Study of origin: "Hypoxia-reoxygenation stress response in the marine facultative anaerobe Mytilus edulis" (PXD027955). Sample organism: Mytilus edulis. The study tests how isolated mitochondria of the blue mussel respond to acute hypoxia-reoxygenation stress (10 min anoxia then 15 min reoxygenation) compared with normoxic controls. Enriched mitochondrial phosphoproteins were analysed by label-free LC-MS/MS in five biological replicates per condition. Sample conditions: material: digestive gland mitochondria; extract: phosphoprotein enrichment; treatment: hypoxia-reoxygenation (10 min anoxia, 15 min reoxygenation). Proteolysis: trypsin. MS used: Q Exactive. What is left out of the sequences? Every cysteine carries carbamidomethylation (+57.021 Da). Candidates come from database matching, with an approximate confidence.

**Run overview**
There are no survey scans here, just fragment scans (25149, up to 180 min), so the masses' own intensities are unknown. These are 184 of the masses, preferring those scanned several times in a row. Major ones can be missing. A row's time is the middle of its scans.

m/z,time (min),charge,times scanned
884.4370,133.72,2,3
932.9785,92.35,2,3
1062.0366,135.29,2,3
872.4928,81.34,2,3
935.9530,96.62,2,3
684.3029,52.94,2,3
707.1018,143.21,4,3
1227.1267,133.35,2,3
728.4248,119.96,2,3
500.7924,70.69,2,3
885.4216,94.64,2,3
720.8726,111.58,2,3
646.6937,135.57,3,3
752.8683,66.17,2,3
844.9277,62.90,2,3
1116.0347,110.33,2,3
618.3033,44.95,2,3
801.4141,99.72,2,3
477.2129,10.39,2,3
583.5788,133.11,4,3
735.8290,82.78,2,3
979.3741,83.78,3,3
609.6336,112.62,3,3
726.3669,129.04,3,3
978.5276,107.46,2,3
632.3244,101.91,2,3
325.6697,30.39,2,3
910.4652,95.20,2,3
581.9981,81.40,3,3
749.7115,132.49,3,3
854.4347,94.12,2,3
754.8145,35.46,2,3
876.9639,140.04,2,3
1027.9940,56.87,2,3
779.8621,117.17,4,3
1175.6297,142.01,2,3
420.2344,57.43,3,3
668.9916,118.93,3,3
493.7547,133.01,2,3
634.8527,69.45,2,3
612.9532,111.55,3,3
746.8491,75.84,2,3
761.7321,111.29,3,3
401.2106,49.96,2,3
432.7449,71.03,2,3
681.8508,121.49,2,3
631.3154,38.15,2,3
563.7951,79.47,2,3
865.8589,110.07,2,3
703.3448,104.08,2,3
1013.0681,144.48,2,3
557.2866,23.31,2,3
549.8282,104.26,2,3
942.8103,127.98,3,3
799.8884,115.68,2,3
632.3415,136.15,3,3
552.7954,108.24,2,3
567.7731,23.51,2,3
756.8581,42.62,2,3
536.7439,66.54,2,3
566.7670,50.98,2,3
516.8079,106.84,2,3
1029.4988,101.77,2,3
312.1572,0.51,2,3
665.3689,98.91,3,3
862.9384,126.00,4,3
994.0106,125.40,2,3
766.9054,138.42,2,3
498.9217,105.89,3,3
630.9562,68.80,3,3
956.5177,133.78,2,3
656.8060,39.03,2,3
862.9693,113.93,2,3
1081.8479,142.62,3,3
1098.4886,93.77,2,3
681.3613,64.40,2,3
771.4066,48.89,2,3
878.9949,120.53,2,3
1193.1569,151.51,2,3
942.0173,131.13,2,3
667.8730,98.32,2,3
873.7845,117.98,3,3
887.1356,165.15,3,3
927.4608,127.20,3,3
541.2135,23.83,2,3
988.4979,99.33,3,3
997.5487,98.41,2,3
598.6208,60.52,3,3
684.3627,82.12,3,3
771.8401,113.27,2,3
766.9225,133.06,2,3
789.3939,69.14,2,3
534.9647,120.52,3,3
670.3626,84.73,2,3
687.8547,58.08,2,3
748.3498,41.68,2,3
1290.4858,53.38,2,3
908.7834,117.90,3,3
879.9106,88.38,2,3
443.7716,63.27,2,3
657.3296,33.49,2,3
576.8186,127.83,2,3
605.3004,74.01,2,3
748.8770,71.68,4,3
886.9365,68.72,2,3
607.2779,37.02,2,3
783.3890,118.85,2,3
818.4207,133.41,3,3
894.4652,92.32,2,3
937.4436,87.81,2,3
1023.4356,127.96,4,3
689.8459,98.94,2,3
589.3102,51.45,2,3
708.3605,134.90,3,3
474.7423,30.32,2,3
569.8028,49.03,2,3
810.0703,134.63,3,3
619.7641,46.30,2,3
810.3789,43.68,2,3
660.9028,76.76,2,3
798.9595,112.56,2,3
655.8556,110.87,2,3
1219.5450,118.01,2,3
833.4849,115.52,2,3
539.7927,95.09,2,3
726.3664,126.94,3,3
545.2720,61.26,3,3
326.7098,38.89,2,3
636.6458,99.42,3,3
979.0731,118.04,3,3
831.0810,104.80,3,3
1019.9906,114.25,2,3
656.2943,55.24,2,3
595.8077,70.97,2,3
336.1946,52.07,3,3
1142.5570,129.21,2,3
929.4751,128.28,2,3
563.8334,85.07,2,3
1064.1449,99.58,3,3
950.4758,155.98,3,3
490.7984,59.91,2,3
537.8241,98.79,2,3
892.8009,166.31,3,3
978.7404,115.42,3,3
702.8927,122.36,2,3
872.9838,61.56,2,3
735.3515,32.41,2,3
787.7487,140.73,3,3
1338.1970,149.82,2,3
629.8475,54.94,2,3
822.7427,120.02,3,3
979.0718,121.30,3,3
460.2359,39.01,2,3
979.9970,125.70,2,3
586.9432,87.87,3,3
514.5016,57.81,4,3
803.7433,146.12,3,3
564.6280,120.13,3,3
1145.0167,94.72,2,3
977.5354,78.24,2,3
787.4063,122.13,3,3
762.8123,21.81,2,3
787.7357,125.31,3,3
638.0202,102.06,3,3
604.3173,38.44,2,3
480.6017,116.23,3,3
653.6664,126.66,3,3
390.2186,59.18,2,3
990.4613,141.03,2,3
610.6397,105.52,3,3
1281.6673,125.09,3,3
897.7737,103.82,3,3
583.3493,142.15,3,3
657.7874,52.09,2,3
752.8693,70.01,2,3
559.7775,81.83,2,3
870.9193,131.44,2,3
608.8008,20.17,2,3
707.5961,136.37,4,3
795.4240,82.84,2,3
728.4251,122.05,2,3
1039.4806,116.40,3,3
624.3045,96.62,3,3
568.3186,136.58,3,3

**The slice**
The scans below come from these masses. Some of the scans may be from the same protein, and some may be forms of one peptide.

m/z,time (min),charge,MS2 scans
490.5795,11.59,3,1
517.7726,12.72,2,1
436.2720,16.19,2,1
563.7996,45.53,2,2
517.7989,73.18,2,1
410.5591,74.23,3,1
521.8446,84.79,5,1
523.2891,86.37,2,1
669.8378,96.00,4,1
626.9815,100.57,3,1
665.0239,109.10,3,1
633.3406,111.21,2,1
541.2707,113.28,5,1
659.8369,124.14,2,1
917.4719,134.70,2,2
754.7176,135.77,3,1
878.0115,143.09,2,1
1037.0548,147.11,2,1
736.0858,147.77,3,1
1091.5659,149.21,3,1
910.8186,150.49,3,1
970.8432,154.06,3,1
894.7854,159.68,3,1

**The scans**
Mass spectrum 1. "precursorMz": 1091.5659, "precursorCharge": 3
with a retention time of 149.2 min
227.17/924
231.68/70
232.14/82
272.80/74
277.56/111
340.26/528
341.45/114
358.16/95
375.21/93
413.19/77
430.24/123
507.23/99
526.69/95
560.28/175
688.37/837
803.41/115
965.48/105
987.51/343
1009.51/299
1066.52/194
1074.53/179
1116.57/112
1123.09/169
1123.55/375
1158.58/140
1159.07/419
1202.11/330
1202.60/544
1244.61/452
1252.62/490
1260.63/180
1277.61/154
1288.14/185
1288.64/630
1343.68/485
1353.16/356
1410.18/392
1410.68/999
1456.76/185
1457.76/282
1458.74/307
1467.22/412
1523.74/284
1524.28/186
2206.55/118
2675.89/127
Putative peptide: no reliable match

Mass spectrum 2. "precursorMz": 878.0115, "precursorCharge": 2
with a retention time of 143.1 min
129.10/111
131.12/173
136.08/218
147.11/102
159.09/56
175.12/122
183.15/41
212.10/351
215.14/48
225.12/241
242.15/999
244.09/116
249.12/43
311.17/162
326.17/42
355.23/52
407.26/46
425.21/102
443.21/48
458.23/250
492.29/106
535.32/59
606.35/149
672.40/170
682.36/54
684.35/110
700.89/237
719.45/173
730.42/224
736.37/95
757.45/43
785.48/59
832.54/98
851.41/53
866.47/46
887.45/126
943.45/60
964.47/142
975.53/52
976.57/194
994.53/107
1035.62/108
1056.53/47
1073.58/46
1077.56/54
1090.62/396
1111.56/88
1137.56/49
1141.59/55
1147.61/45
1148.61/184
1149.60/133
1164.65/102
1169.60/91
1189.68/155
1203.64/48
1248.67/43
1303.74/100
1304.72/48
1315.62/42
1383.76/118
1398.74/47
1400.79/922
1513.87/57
Putative peptide: LQIPNVNGSLLAQFLK
Confidence: near certain
Source protein: IPO7 (MEDL_3039, A0A8S3PUA7)
Peak identities: 129.10 y1-H2O; 147.11 y1; 212.10 int(PN); 225.12 b2-NH3; 242.15 b2; 311.17 int(PNV); 355.23 b3; 407.26 y3; 425.21 int(PNVN); 535.32 y4; 606.35 y5; 700.89 y13²⁺; 719.45 y6; 757.45 y14²⁺; 832.54 y7; 976.57 y9; 1073.58 y10-NH3; 1090.62 y10; 1189.68 y11; 1303.74 y12; 1383.76 y13-NH3; 1400.79 y13; 1513.87 y14

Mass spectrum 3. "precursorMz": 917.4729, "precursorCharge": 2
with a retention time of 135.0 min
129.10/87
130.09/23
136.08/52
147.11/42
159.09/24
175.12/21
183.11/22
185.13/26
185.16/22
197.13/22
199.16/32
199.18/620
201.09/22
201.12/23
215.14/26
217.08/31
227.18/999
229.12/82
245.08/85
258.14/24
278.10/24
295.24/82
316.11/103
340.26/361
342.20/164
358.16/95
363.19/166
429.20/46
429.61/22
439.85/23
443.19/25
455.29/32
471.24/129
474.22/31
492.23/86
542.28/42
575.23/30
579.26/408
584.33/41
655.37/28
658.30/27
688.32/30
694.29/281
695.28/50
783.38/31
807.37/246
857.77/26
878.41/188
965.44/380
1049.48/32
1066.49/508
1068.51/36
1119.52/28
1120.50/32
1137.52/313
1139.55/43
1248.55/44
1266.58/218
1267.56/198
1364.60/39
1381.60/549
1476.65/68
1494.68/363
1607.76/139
Putative peptide: ILLLDEATSALDSESEK
Confidence: near certain
Source protein: ABCB1 (MEDL_34698, A0A8S3SN35)
Peak identities: 129.10 y1-H2O; 130.09 y1-NH3; 147.11 y1; 185.13 int(AL); 199.18 a2; 201.09 int(EA); 201.12 int(LD-CO); 217.08 int(SE); 227.18 b2; 229.12 int(LD); 245.08 int(DE); 258.14 y2-H2O; 316.11 int(DEA); 340.26 b3; 342.20 int(LLD); 358.16 int(LDE); 363.19 y3; 429.20 int(LDEA); 471.24 int(LLDE); 474.22 y4-H2O; 492.23 y4; 579.26 y5; 694.29 y6; 807.37 y7; 878.41 y8; 965.44 y9; 1066.49 y10; 1119.52 y11-H2O; 1120.50 y11-NH3; 1137.52 y11; 1248.55 y12-H2O; 1266.58 y12; 1381.60 y13; 1494.68 y14; 1607.76 y15

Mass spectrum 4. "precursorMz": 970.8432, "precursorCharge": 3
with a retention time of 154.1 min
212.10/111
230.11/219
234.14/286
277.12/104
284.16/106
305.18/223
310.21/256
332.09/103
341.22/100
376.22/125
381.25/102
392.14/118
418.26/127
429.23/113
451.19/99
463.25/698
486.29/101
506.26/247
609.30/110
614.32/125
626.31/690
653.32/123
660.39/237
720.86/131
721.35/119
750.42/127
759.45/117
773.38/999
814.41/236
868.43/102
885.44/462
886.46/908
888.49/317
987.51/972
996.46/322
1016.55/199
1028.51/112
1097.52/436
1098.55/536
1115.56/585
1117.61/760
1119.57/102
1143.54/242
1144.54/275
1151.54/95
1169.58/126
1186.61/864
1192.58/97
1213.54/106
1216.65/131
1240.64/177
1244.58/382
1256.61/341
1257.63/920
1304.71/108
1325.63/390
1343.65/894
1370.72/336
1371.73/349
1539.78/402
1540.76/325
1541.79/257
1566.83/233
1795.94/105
Putative peptide: VKYDVFEDFLSPVIAAQTLFYSAASK as its M+1 isotope
Confidence: near certain
Source protein: IPO7 (MEDL_3039, A0A8S3PUA7)
Peak identities: 212.10 int(QT-H2O); 230.11 int(QT); 234.14 y2; 277.12 int(FE); 284.16 int(SPV); 305.18 y3; 310.21 int(PVI); 376.22 y4; 381.25 int(PVIA); 392.14 int(FED); 463.25 y5; 506.26 b4; 609.30 y6-NH3; 626.31 y6; 720.86 b12²⁺; 773.38 y7; 886.46 y8; 987.51 y9; 996.46 b8; 1098.55 y10-NH3; 1115.56 y10; 1143.54 b9; 1144.54 b9 13C; 1169.58 y11-NH3; 1186.61 y11; 1256.61 b10; 1257.63 y12; 1325.63 b11-H2O; 1343.65 b11; 1370.72 y13; 1371.73 y13 13C; 1539.78 b13; 1566.83 y15

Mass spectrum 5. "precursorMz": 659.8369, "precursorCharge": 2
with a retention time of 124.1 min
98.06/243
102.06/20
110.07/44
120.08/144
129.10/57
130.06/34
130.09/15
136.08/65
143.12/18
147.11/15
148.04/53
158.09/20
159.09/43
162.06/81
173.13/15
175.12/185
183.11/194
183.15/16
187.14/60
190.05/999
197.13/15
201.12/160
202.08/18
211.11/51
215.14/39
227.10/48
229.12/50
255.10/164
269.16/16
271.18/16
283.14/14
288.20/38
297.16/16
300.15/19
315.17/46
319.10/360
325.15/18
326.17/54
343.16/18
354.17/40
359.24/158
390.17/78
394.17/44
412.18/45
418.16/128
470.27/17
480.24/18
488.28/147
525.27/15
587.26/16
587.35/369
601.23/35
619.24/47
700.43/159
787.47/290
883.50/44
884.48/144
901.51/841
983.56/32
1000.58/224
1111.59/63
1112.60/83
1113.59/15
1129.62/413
Putative peptide: [Acetyl]-M[Oxidation]EVNSIVEALR
Confidence: near certain
Source protein: IPO7 (MEDL_3039, A0A8S3PUA7)
Peak identities: 102.06 imm(E); 158.09 y1-NH3; 162.06 a1; 173.13 int(SI-CO); 175.12 y1; 183.11 int(SI-H2O); 190.05 b1; 201.12 int(SI); 202.08 int(NS); 211.11 int(EV-H2O); 229.12 int(EV); 255.10 b2-CH4SO; 271.18 y2-NH3; 288.20 y2; 297.16 int(NSI-H2O); 300.15 int(VEA); 315.17 int(NSI); 319.10 b2; 325.15 int(EVN-H2O); 343.16 int(EVN); 354.17 b3-CH4SO; 359.24 y3; 390.17 a3; 418.16 b3; 470.27 y4-H2O; 488.28 y4; 587.35 y5; 601.23 b5-H2O; 619.24 b5; 700.43 y6; 787.47 y7; 883.50 y8-H2O; 884.48 y8-NH3; 901.51 y8; 1000.58 y9; 1129.62 y10

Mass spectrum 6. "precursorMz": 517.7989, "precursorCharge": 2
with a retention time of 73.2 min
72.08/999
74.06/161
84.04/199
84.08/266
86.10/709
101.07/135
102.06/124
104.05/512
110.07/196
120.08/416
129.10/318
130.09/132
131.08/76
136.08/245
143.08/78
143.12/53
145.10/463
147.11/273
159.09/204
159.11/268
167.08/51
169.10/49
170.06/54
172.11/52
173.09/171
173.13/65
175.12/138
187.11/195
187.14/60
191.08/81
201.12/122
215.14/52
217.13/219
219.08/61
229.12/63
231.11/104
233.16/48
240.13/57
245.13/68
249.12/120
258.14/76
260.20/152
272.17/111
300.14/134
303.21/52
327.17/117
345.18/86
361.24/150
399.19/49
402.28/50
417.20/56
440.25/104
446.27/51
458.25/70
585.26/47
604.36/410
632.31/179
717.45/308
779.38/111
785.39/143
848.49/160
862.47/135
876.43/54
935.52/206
Putative peptide: VSMLSGVTIK
Confidence: near certain
Source protein: Large ribosomal subunit protein uL6 (MEDL_39267, A0A8S3T6V3)
Peak identities: 72.08 imm(V); 74.06 imm(T); 84.08 imm(K-NH3); 86.10 imm(L/I); 104.05 imm(M); 129.10 y1-H2O; 130.09 y1-NH3; 147.11 y1; 159.11 a2; 169.10 b2-H2O; 173.13 int(LS-CO); 187.11 b2; 187.14 int(TI-CO); 191.08 int(SM-CO); 201.12 int(LS); 215.14 int(TI); 217.13 int(ML-CO); 219.08 int(SM); 240.13 int(LSG-H2O); 245.13 int(ML); 258.14 int(LSG); 260.20 y2; 300.14 b3-H2O; 345.18 int(SGVT); 361.24 y3; 604.36 y6; 717.45 y7; 848.49 y8; 935.52 y9

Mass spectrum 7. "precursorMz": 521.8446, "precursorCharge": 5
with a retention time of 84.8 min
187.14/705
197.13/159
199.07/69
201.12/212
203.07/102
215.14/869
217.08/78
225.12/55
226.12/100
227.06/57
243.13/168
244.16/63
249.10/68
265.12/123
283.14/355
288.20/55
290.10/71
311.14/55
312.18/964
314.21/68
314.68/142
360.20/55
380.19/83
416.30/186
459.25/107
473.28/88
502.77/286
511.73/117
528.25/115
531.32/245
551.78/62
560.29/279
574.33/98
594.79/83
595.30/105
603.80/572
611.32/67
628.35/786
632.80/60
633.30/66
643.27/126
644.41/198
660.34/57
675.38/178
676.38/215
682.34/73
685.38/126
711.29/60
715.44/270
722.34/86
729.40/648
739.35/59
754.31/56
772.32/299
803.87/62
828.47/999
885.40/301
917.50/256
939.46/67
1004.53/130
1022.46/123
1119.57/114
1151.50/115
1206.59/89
Putative peptide: FYEDTVN[Deamidated]KENVIEHLEDTDHR as its M+1 isotope
Confidence: toss-up
Next best: FYEDTVNKENVIEHLEDTDHR as its M+2 isotope (toss-up)
The 1 Da shift has two readings: isotope or deamidation.
Source protein: GDAP1 (MEDL_21237, A0A8S3RJJ6)
Peak identities for the leading candidate: 283.14 a2; 311.14 b2; 312.18 y2; 380.19 int(IEH); 511.73 y8²⁺; 528.25 y4; 632.80 y10²⁺; 633.30 y10²⁺ 13C; 643.27 y5; 722.34 y18³⁺; 739.35 y12²⁺; 754.31 y6-H2O; 772.32 y6; 803.87 y13²⁺; 885.40 y7; 1022.46 y8; 1151.50 y9

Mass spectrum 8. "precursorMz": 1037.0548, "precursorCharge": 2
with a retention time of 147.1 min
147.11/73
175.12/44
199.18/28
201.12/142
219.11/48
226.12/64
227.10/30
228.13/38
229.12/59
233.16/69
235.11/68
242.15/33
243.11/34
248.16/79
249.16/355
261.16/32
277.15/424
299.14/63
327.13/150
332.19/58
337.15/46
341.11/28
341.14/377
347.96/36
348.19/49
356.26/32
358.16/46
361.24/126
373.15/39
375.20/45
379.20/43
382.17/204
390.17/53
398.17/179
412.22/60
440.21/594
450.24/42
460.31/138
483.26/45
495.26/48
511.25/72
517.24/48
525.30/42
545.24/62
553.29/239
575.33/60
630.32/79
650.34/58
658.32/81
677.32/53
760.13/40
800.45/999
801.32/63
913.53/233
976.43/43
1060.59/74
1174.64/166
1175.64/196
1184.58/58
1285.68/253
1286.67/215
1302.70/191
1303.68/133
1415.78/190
Putative peptide: IYYAFIQNFLPQDVLTK
Confidence: near certain
Source protein: IPO7 (MEDL_3039, A0A8S3PUA7)
Peak identities: 147.11 y1; 219.11 int(AF); 226.12 int(PQ); 233.16 int(FI-CO); 235.11 int(YA); 242.15 int(IQ); 243.11 int(QN); 248.16 y2; 249.16 a2; 261.16 int(FI); 277.15 b2; 299.14 int(YY-CO); 327.13 int(YY); 332.19 int(AFI); 341.14 int(PQD); 361.24 y3; 375.20 int(NFL); 382.17 int(YAF); 390.17 int(QNF); 398.17 int(YYA); 412.22 a3; 440.21 b3; 460.31 y4; 483.26 a4; 511.25 b4; 545.24 int(YYAF); 553.29 int(PQDVL); 575.33 y5; 630.32 a5; 658.32 b5; 800.45 y7; 913.53 y8; 1060.59 y9; 1174.64 y10; 1175.64 y10 13C; 1285.68 y11-NH3; 1302.70 y11; 1415.78 y12

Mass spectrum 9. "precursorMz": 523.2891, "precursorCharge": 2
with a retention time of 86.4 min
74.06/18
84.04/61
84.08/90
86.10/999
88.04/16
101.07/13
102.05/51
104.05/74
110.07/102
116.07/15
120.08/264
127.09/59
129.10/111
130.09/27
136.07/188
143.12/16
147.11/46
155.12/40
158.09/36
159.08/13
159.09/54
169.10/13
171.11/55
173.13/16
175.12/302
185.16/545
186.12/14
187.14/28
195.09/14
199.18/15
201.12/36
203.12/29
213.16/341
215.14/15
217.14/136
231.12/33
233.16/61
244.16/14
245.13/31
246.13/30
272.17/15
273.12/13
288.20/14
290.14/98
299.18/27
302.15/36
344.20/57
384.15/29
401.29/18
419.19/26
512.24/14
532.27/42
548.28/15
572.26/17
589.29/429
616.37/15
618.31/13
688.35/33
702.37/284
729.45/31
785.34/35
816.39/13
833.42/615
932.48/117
Putative peptide: IVMLGLEDR
Confidence: near certain
Source protein: GDAP1 (MEDL_21237, A0A8S3RJJ6)
Peak identities: 84.04 imm(E-H2O); 86.10 imm(L/I); 88.04 imm(D); 102.05 imm(E); 104.05 imm(M); 143.12 int(LG-CO); 158.09 y1-NH3; 171.11 int(LG); 175.12 y1; 185.16 a2; 203.12 int(VM-CO); 213.16 b2; 217.14 int(ML-CO); 231.12 int(VM); 245.13 int(ML); 273.12 y2-NH3; 290.14 y2; 302.15 int(MLG); 344.20 b3; 419.19 y3; 532.27 y4; 572.26 y5-NH3; 589.29 y5; 702.37 y6; 816.39 y7-NH3; 833.42 y7; 932.48 y8

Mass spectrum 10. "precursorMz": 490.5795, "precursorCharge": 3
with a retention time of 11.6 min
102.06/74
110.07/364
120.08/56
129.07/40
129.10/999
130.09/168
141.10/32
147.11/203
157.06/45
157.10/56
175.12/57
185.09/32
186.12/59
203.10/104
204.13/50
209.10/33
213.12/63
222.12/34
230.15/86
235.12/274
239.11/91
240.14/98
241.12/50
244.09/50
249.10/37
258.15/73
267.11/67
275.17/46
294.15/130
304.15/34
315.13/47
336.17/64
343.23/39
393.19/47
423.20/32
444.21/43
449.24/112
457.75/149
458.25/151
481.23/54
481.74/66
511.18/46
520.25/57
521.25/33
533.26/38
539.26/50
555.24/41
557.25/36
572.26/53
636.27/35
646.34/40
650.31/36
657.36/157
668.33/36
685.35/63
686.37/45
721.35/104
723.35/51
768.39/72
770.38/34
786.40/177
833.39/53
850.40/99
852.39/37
Putative peptide: HEEDKGKLEEAGK
Confidence: near certain
Source protein: ABCB1 (MEDL_34698, A0A8S3SN35)
Peak identities: 102.06 imm(E); 110.07 imm(H); 129.10 y1-H2O; 130.09 y1-NH3; 147.11 y1; 186.12 y2-H2O; 204.13 y2; 239.11 a2; 249.10 b2-H2O; 258.15 y3-NH3; 267.11 b2; 275.17 y3; 511.18 b4; 533.26 y5; 646.34 y6

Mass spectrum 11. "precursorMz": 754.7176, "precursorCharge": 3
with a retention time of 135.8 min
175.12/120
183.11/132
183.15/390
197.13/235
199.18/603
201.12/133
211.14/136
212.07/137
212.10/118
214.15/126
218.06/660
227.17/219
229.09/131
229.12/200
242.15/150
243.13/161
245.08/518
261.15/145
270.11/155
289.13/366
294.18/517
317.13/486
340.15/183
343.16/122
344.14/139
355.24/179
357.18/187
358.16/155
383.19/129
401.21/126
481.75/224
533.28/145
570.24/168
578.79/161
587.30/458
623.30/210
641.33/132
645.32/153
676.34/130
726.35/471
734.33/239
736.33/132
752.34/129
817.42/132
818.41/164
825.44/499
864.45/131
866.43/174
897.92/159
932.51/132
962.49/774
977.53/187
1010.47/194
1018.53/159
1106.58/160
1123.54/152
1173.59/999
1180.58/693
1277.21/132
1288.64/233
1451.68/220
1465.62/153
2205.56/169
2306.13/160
Putative peptide: LLQLDEVYDPNHALFAEFK
Confidence: near certain
Source protein: ARAP1 (MEDL_31738, A0A8S3SJB3)
Peak identities: 199.18 a2; 227.17 b2; 294.18 y2; 340.15 int(LDE-H2O); 344.14 int(DEV); 355.24 b3; 357.18 int(QLD); 358.16 int(LDE); 533.28 int(PNHAL); 578.79 y10-NH3²⁺; 587.30 y10²⁺; 641.33 y5; 726.35 y12²⁺; 825.44 y7; 897.92 y15²⁺; 1173.59 y10; 1288.64 y11; 1451.68 y12

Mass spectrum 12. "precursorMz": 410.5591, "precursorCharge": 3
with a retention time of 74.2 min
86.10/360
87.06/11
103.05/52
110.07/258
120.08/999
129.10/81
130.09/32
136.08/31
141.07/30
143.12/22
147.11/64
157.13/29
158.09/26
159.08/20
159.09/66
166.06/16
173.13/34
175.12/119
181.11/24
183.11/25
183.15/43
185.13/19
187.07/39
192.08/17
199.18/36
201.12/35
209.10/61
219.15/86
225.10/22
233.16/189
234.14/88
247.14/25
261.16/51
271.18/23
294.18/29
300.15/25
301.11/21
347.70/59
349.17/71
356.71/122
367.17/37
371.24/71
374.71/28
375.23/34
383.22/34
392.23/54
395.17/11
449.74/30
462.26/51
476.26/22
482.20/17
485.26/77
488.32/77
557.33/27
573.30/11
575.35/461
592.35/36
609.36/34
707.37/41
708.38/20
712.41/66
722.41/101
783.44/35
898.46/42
Putative peptide: FLADAHSLSLR
Confidence: near certain
Source protein: ARAP1 (MEDL_31738, A0A8S3SJB3)
Peak identities: 86.10 imm(L/I); 110.07 imm(H); 120.08 imm(F); 157.13 int(LA-CO); 158.09 y1-NH3; 159.08 int(AD-CO); 173.13 int(SL-CO); 175.12 y1; 181.11 int(AH-CO); 183.11 int(SL-H2O); 185.13 int(LA); 187.07 int(AD); 201.12 int(SL); 209.10 int(AH); 225.10 int(HS); 233.16 a2; 261.16 b2; 271.18 y2-NH3; 300.15 int(LAD); 347.70 y6-H2O²⁺; 356.71 y6²⁺; 375.23 y3; 383.22 y7-H2O²⁺; 392.23 y7²⁺; 395.17 int(ADAH); 449.74 y8²⁺; 476.26 y9-H2O²⁺; 485.26 y9²⁺; 488.32 y4; 575.35 y5; 712.41 y6; 783.44 y7

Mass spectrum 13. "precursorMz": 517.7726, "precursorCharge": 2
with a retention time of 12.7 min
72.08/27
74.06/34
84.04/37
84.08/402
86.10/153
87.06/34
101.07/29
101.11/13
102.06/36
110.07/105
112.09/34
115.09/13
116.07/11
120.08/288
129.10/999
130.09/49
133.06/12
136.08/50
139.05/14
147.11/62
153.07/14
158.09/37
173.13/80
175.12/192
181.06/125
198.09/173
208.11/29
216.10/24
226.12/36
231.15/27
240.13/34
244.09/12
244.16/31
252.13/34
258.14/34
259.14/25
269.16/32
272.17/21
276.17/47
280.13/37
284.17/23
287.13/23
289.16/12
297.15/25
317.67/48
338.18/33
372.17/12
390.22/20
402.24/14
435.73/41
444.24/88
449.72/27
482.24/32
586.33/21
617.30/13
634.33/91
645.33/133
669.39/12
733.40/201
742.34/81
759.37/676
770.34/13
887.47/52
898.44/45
Putative peptide: FKNENNLR
Confidence: near certain
Source protein: IPO7 (MEDL_3039, A0A8S3PUA7)
Peak identities: 84.04 imm(E-H2O); 84.08 imm(K-NH3); 86.10 imm(L/I); 87.06 imm(N); 101.11 imm(K); 102.06 imm(E); 112.09 imm(R-NH3); 120.08 imm(F); 158.09 y1-NH3; 175.12 y1; 259.14 b2-NH3; 276.17 b2; 390.22 b3; 402.24 y3; 435.73 y7-NH3²⁺; 444.24 y7²⁺; 645.33 y5; 742.34 y6-NH3; 759.37 y6; 887.47 y7

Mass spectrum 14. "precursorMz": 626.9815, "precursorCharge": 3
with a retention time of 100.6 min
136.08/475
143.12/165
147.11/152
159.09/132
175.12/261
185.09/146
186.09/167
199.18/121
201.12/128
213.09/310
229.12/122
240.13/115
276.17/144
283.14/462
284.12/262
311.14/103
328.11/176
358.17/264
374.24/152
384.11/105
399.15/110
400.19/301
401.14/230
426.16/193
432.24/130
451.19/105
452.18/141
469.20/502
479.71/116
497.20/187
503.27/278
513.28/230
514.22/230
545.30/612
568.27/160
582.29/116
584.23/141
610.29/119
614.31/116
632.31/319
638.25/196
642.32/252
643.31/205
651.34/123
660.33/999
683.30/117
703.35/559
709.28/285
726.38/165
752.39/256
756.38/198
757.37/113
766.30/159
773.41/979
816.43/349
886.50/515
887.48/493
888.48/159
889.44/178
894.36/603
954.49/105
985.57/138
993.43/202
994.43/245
Putative peptide: FYDPDAGQVLLDGNNIK
Confidence: near certain
Source protein: ABCB1 (MEDL_34698, A0A8S3SN35)
Peak identities: 136.08 imm(Y); 147.11 y1; 185.09 int(DP-CO); 186.09 int(GQ); 201.12 int(LD-CO); 213.09 int(DP); 229.12 int(LD); 283.14 a2; 284.12 int(PDA); 311.14 b2; 328.11 int(DPD); 374.24 y3; 399.15 int(DPDA); 401.14 int(DGNN); 426.16 b3; 469.20 int(PDAGQ); 545.30 y5; 568.27 int(PDAGQV); 638.25 b5; 642.32 y6-H2O; 643.31 y6-NH3; 660.33 y6; 709.28 b6; 756.38 y7-NH3; 766.30 b7; 773.41 y7; 886.50 y8; 894.36 b8; 985.57 y9; 993.43 b9

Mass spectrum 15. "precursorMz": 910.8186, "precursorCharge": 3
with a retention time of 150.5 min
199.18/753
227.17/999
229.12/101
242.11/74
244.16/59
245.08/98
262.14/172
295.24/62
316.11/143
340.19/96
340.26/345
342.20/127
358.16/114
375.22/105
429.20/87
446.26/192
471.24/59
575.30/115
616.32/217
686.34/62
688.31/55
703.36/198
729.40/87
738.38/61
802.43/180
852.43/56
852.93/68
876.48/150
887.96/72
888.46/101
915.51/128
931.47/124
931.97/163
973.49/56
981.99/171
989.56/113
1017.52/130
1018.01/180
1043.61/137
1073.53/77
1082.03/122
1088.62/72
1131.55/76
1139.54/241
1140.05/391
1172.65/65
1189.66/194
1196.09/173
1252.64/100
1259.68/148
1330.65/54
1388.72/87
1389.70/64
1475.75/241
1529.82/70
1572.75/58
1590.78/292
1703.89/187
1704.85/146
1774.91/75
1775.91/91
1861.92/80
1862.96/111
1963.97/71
Relative to scan 3, the neutral mass is about 896.50 Da heavier. The peaks in common include that scan's b2 and b3. Shifted by that mass: that scan's y1 to 1043.61 (y9 here), y3 to 1259.68 (y11 here), y4 to 1388.72 (y12 here), y5 to 1475.75 (y13 here), y6 to 1590.78 (y14 here).
Putative peptide: ILLLDEATSALDSESEKLVQEALDK
Confidence: near certain
Source protein: ABCB1 (MEDL_34698, A0A8S3SN35)
Peak identities: 199.18 a2; 227.17 b2; 229.12 int(LD); 245.08 int(DE); 262.14 y2; 316.11 int(DEA); 340.26 b3; 342.20 int(LLD); 358.16 int(LDE); 375.22 y3; 429.20 int(LDEA); 446.26 y4; 471.24 int(LLDE); 575.30 y5; 686.34 y6-NH3; 703.36 y6; 738.38 y13²⁺; 802.43 y7; 852.43 y15²⁺; 852.93 y15²⁺ 13C; 887.96 y16²⁺; 888.46 y16²⁺ 13C; 915.51 y8; 931.47 y17²⁺; 931.97 y17²⁺ 13C; 973.49 y18-NH3²⁺; 981.99 y18²⁺; 1017.52 y19²⁺; 1043.61 y9; 1073.53 y20-NH3²⁺; 1082.03 y20²⁺; 1139.54 y21²⁺; 1140.05 y21²⁺ 13C; 1172.65 y10; 1196.09 y22²⁺; 1252.64 y23²⁺; 1259.68 y11; 1388.72 y12; 1475.75 y13; 1572.75 y14-H2O; 1590.78 y14; 1703.89 y15; 1774.91 y16; 1775.91 y16 13C; 1861.92 y17

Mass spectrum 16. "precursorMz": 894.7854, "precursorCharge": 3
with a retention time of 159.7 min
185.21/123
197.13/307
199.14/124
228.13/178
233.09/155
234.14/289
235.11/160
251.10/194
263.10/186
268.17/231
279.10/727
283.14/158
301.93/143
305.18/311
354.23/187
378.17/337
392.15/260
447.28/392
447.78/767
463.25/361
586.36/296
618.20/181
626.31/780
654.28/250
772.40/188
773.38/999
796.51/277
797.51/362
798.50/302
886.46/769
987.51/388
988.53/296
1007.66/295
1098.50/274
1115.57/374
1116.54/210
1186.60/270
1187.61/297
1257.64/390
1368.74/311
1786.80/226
Putative peptide: YDVFEDFLSPVIAAQTLFYSAASK
Confidence: near certain
Source protein: IPO7 (MEDL_3039, A0A8S3PUA7)
Peak identities: 197.13 int(PV); 234.14 y2; 251.10 a2; 263.10 int(DF); 279.10 b2; 305.18 y3; 378.17 b3; 392.15 int(FED); 463.25 y5; 626.31 y6; 654.28 b5; 773.38 y7; 886.46 y8; 987.51 y9; 1115.57 y10; 1186.60 y11; 1187.61 y11 13C; 1257.64 y12

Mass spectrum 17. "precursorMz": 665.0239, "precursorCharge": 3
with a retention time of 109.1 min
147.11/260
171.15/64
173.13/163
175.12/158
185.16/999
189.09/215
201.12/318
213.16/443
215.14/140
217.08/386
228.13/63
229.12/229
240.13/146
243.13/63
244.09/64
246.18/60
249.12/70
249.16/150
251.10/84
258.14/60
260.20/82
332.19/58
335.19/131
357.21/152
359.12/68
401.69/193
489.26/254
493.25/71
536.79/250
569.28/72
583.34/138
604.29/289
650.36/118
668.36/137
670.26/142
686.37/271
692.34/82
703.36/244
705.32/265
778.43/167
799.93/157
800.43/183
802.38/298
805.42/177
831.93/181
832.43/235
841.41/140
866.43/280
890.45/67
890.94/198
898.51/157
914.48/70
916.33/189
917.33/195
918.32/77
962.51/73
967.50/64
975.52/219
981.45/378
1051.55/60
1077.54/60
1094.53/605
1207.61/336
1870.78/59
Putative peptide: IVVESEKIIDYVDDQVK as its M+1 isotope
Confidence: near certain
Source protein: GDAP1 (MEDL_21237, A0A8S3RJJ6)
Peak identities: 147.11 y1; 185.16 a2; 189.09 int(ES-CO); 201.12 int(VE-CO); 213.16 b2; 217.08 int(ES); 228.13 int(QV); 229.12 int(VE); 240.13 int(EK-H2O); 244.09 int(DQ); 246.18 y2; 258.14 int(EK); 357.21 y3-NH3; 359.12 int(DDQ); 489.26 y4; 604.29 y5; 668.36 y11²⁺; 686.37 b12-NH3²⁺; 703.36 y6; 866.43 y7; 890.45 y15²⁺; 898.51 b8; 914.48 b16-H2O²⁺; 981.45 y8; 1094.53 y9; 1207.61 y10

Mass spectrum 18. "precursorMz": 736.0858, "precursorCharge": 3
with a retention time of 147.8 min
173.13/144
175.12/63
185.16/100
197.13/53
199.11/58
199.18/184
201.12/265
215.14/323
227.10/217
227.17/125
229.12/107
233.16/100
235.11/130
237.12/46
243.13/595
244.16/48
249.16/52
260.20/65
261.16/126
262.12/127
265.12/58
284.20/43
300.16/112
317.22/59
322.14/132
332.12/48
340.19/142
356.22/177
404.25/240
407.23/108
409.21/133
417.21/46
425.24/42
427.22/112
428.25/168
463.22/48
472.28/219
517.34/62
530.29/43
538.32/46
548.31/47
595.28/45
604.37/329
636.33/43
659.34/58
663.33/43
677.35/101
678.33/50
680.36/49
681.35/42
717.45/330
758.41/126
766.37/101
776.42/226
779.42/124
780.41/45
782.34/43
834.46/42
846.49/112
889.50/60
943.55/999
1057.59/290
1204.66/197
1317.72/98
Putative peptide: IEIVTYGLLFNPELSISGIK
Confidence: near certain
Source protein: GDAP1 (MEDL_21237, A0A8S3RJJ6)
Peak identities: 173.13 int(VT-CO); 199.11 int(PE-CO); 199.18 int(LL-CO); 201.12 int(VT); 215.14 a2; 227.10 int(PE); 227.17 int(LL); 233.16 int(LF-CO); 237.12 int(TY-CO); 243.13 b2; 260.20 y2; 261.16 int(LF); 262.12 int(FN); 265.12 int(TY); 284.20 int(GLL); 317.22 y3; 322.14 int(TYG); 340.19 int(PEL); 356.22 b3; 404.25 y4; 427.22 int(PELS); 472.28 y9²⁺; 517.34 y5; 538.32 b5-H2O; 604.37 y6; 717.45 y7; 758.41 b7-H2O; 776.42 b7; 846.49 y8; 889.50 b8; 943.55 y9; 1057.59 y10; 1204.66 y11

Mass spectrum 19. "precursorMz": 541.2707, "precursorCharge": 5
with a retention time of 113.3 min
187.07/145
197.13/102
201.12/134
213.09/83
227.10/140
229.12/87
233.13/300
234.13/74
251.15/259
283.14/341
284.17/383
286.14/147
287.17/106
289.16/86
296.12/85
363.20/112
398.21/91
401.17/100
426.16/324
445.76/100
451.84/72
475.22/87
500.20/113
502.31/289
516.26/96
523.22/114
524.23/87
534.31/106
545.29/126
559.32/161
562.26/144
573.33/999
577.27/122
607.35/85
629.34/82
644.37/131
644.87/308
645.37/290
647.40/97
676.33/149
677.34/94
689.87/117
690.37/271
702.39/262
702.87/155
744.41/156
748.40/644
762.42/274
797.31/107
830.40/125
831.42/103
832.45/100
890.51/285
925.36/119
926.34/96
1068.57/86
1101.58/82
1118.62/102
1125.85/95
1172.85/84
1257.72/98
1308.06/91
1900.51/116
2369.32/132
Putative peptide: FYDPESGEIM[Oxidation]IDGIDIKDLHLHK as its M+1 isotope
Confidence: near certain
Source protein: ABCB1 (MEDL_34698, A0A8S3SN35)
Peak identities: 283.14 a2; 284.17 y2; 286.14 int(IDG); 401.17 int(DGID); 426.16 b3; 445.76 y7²⁺; 502.31 y8²⁺; 523.22 b4; 534.31 y4; 607.35 y10-H2O²⁺; 644.87 y11²⁺; 647.40 y5; 702.39 y12²⁺; 744.41 y6-H2O; 762.42 y6; 832.45 y14²⁺; 890.51 y7; 925.36 b8; 1118.62 y9

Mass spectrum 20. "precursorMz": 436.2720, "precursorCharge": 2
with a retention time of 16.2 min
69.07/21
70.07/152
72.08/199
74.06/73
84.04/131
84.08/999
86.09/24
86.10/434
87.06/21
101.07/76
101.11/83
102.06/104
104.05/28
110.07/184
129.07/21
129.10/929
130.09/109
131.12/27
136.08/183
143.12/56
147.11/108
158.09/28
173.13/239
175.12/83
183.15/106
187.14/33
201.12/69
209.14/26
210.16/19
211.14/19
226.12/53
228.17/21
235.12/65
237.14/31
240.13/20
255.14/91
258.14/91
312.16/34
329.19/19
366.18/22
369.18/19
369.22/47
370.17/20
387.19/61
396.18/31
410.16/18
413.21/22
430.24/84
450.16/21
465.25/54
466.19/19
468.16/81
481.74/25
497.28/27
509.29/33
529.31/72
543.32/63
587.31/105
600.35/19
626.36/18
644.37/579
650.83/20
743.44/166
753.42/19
Putative peptide: KVTITGPR
Confidence: near certain
Source protein: Large ribosomal subunit protein uL6 (MEDL_39267, A0A8S3T6V3)
Peak identities: 70.07 imm(P); 72.08 imm(V); 74.06 imm(T); 84.08 imm(K-NH3); 86.10 imm(L/I); 101.11 a1; 158.09 y1-NH3; 175.12 y1; 210.16 b2-H2O; 211.14 b2-NH3; 228.17 b2; 255.14 y2-NH3; 312.16 y3-NH3; 329.19 y3; 413.21 y4-NH3; 430.24 y4; 543.32 y5; 626.36 y6-H2O; 644.37 y6; 743.44 y7

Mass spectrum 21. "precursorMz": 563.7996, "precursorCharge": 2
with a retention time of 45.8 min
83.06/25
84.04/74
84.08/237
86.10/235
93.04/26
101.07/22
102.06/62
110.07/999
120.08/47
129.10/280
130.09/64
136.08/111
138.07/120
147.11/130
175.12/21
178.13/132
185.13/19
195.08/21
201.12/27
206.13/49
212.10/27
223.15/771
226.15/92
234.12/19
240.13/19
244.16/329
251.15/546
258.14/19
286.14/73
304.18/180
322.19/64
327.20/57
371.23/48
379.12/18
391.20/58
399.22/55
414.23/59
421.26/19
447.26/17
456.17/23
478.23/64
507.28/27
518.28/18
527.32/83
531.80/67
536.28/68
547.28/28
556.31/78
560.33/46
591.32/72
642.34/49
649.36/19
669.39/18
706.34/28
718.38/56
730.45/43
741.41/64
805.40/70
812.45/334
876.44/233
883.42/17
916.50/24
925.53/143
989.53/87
Putative peptide: HLAVDISM[Oxidation]PK
Confidence: near certain
Source protein: Large ribosomal subunit protein uL6 (MEDL_39267, A0A8S3T6V3)
Peak identities: 84.08 imm(K-NH3); 86.10 imm(L/I); 110.07 imm(H); 129.10 y1-H2O; 130.09 y1-NH3; 147.11 y1; 185.13 int(LA); 201.12 int(IS); 223.15 a2; 226.15 y2-H2O; 244.16 y2; 251.15 b2; 286.14 int(AVD); 304.18 b3-H2O; 322.19 b3; 327.20 y3-CH4SO; 391.20 y3; 399.22 int(LAVD); 414.23 y4-CH4SO; 421.26 b4; 478.23 y4; 518.28 b5-H2O; 531.80 p-CH4SO²⁺; 536.28 b5; 591.32 y5; 642.34 y6-CH4SO; 649.36 b6; 706.34 y6; 718.38 b7-H2O; 741.41 y7-CH4SO; 805.40 y7; 812.45 y8-CH4SO; 876.44 y8; 883.42 b8; 925.53 y9-CH4SO; 989.53 y9

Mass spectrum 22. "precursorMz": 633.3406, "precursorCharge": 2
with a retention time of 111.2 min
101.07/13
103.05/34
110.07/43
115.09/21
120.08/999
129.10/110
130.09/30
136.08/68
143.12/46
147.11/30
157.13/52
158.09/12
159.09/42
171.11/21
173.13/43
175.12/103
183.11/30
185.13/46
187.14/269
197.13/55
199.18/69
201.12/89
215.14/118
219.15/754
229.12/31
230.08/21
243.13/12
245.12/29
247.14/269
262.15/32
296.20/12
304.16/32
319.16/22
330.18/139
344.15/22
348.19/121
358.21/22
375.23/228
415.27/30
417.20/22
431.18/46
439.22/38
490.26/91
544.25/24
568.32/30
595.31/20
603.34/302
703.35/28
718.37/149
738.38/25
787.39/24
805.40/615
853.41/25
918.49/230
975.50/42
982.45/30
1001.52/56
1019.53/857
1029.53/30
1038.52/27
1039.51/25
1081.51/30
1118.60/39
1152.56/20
Putative peptide: FVTLSDLDLSR
Confidence: near certain
Source protein: SAM domain-containing protein (MEDL_4681, A0A8S3PYR3)
Peak identities: 120.08 imm(F); 158.09 y1-NH3; 173.13 int(VT-CO); 175.12 y1; 183.11 int(VT-H2O); 187.14 int(TL-CO); 197.13 int(TL-H2O); 201.12 int(VT); 215.14 int(TL); 219.15 a2; 229.12 int(DL); 245.12 y2-NH3; 247.14 b2; 262.15 y2; 330.18 b3-H2O; 344.15 int(DLD); 348.19 b3; 358.21 y3-NH3; 375.23 y3; 431.18 int(SDLD); 490.26 y4; 603.34 y5; 718.37 y6; 787.39 y7-H2O; 805.40 y7; 918.49 y8; 1001.52 y9-H2O; 1019.53 y9; 1118.60 y10

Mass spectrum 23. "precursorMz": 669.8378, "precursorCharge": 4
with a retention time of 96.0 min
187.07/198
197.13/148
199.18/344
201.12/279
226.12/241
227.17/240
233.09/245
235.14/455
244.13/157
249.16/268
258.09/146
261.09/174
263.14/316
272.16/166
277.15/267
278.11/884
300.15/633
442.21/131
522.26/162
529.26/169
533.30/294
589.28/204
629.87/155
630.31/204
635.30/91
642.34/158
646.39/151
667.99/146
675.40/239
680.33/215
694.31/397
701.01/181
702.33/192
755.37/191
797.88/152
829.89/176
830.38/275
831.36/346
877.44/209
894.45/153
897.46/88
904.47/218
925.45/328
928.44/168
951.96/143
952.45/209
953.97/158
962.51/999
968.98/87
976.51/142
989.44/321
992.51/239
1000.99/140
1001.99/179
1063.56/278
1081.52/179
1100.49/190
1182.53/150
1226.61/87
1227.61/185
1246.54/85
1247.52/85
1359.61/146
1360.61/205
Putative peptide: ADIIYVVDKGEIIEQGTHGDLM[Oxidation]DK as its M+1 isotope
Confidence: very likely
Source protein: ABCB1 (MEDL_34698, A0A8S3SN35)
Peak identities: 187.07 b2; 244.13 y2-H2O; 272.16 a3; 300.15 b3; 522.26 y4; 630.31 y6-CH4SO; 680.33 y12²⁺; 694.31 y6; 797.88 y15-CH4SO²⁺; 829.89 y15²⁺; 830.38 y15²⁺ 13C; 831.36 y7; 989.44 y9; 1000.99 y18²⁺; 1100.49 y10-NH3; 1182.53 y11-CH4SO; 1246.54 y11; 1359.61 y12; 1360.61 y12 13C

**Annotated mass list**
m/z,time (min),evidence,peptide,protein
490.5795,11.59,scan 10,HEEDKGKLEEAGK,ABCB1 (A0A8S3SN35)
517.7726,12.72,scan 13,FKNENNLR,IPO7 (A0A8S3PUA7)
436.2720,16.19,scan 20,KVTITGPR,Large ribosomal subunit protein uL6 (A0A8S3T6V3)
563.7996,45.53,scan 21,HLAVDISM[Oxidation]PK,Large ribosomal subunit protein uL6 (A0A8S3T6V3)
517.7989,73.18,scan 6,VSMLSGVTIK,Large ribosomal subunit protein uL6 (A0A8S3T6V3)
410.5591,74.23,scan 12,FLADAHSLSLR,ARAP1 (A0A8S3SJB3)
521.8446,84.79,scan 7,FYEDTVN[Deamidated]KENVIEHLEDTDHR as its M+1 isotope (uncertain),GDAP1 (A0A8S3RJJ6)
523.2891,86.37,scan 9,IVMLGLEDR,GDAP1 (A0A8S3RJJ6)
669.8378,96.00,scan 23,ADIIYVVDKGEIIEQGTHGDLM[Oxidation]DK as its M+1 isotope,ABCB1 (A0A8S3SN35)
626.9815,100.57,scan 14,FYDPDAGQVLLDGNNIK,ABCB1 (A0A8S3SN35)
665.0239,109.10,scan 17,IVVESEKIIDYVDDQVK as its M+1 isotope,GDAP1 (A0A8S3RJJ6)
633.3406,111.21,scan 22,FVTLSDLDLSR,SAM domain-containing protein (A0A8S3PYR3)
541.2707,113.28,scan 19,FYDPESGEIM[Oxidation]IDGIDIKDLHLHK as its M+1 isotope,ABCB1 (A0A8S3SN35)
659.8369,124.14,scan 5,[Acetyl]-M[Oxidation]EVNSIVEALR,IPO7 (A0A8S3PUA7)
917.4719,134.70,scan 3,ILLLDEATSALDSESEK,ABCB1 (A0A8S3SN35)
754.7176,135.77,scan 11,LLQLDEVYDPNHALFAEFK,ARAP1 (A0A8S3SJB3)
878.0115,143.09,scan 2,LQIPNVNGSLLAQFLK,IPO7 (A0A8S3PUA7)
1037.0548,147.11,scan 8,IYYAFIQNFLPQDVLTK,IPO7 (A0A8S3PUA7)
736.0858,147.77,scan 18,IEIVTYGLLFNPELSISGIK,GDAP1 (A0A8S3RJJ6)
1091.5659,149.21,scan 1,not assigned,-
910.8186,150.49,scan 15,ILLLDEATSALDSESEKLVQEALDK,ABCB1 (A0A8S3SN35)
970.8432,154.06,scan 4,VKYDVFEDFLSPVIAAQTLFYSAASK as its M+1 isotope,IPO7 (A0A8S3PUA7)
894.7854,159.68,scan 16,YDVFEDFLSPVIAAQTLFYSAASK,IPO7 (A0A8S3PUA7)

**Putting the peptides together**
- Scans 2, 4, 5, 8, 13 and 16: 6 peptides of IPO7 (MEDL_3039, A0A8S3PUA7). These scans cover residues 1-11, 207-223, 379-404, 489-496 and 802-817 of its 1035 residues.
- Scans 3, 10, 14, 15, 19 and 23: 6 peptides of ABCB1 (MEDL_34698, A0A8S3SN35). These scans cover residues 258-274, 410-433, 708-720, 911-933 and 1020-1044 of its 1102 residues.
- Scans 6, 20 and 21: 3 peptides of Large ribosomal subunit protein uL6 (MEDL_39267, A0A8S3T6V3). These scans cover residues 64-71, 80-89 and 164-173 of its 230 residues.
- Scans 7, 9, 17 and 18: 4 peptides of GDAP1 (MEDL_21237, A0A8S3RJJ6). These scans cover residues 66-82, 111-130, 176-196 and 237-245 of its 321 residues.
- Scans 11 and 12: 2 peptides of ARAP1 (MEDL_31738, A0A8S3SJB3). These scans cover residues 468-478 and 737-755 of its 860 residues.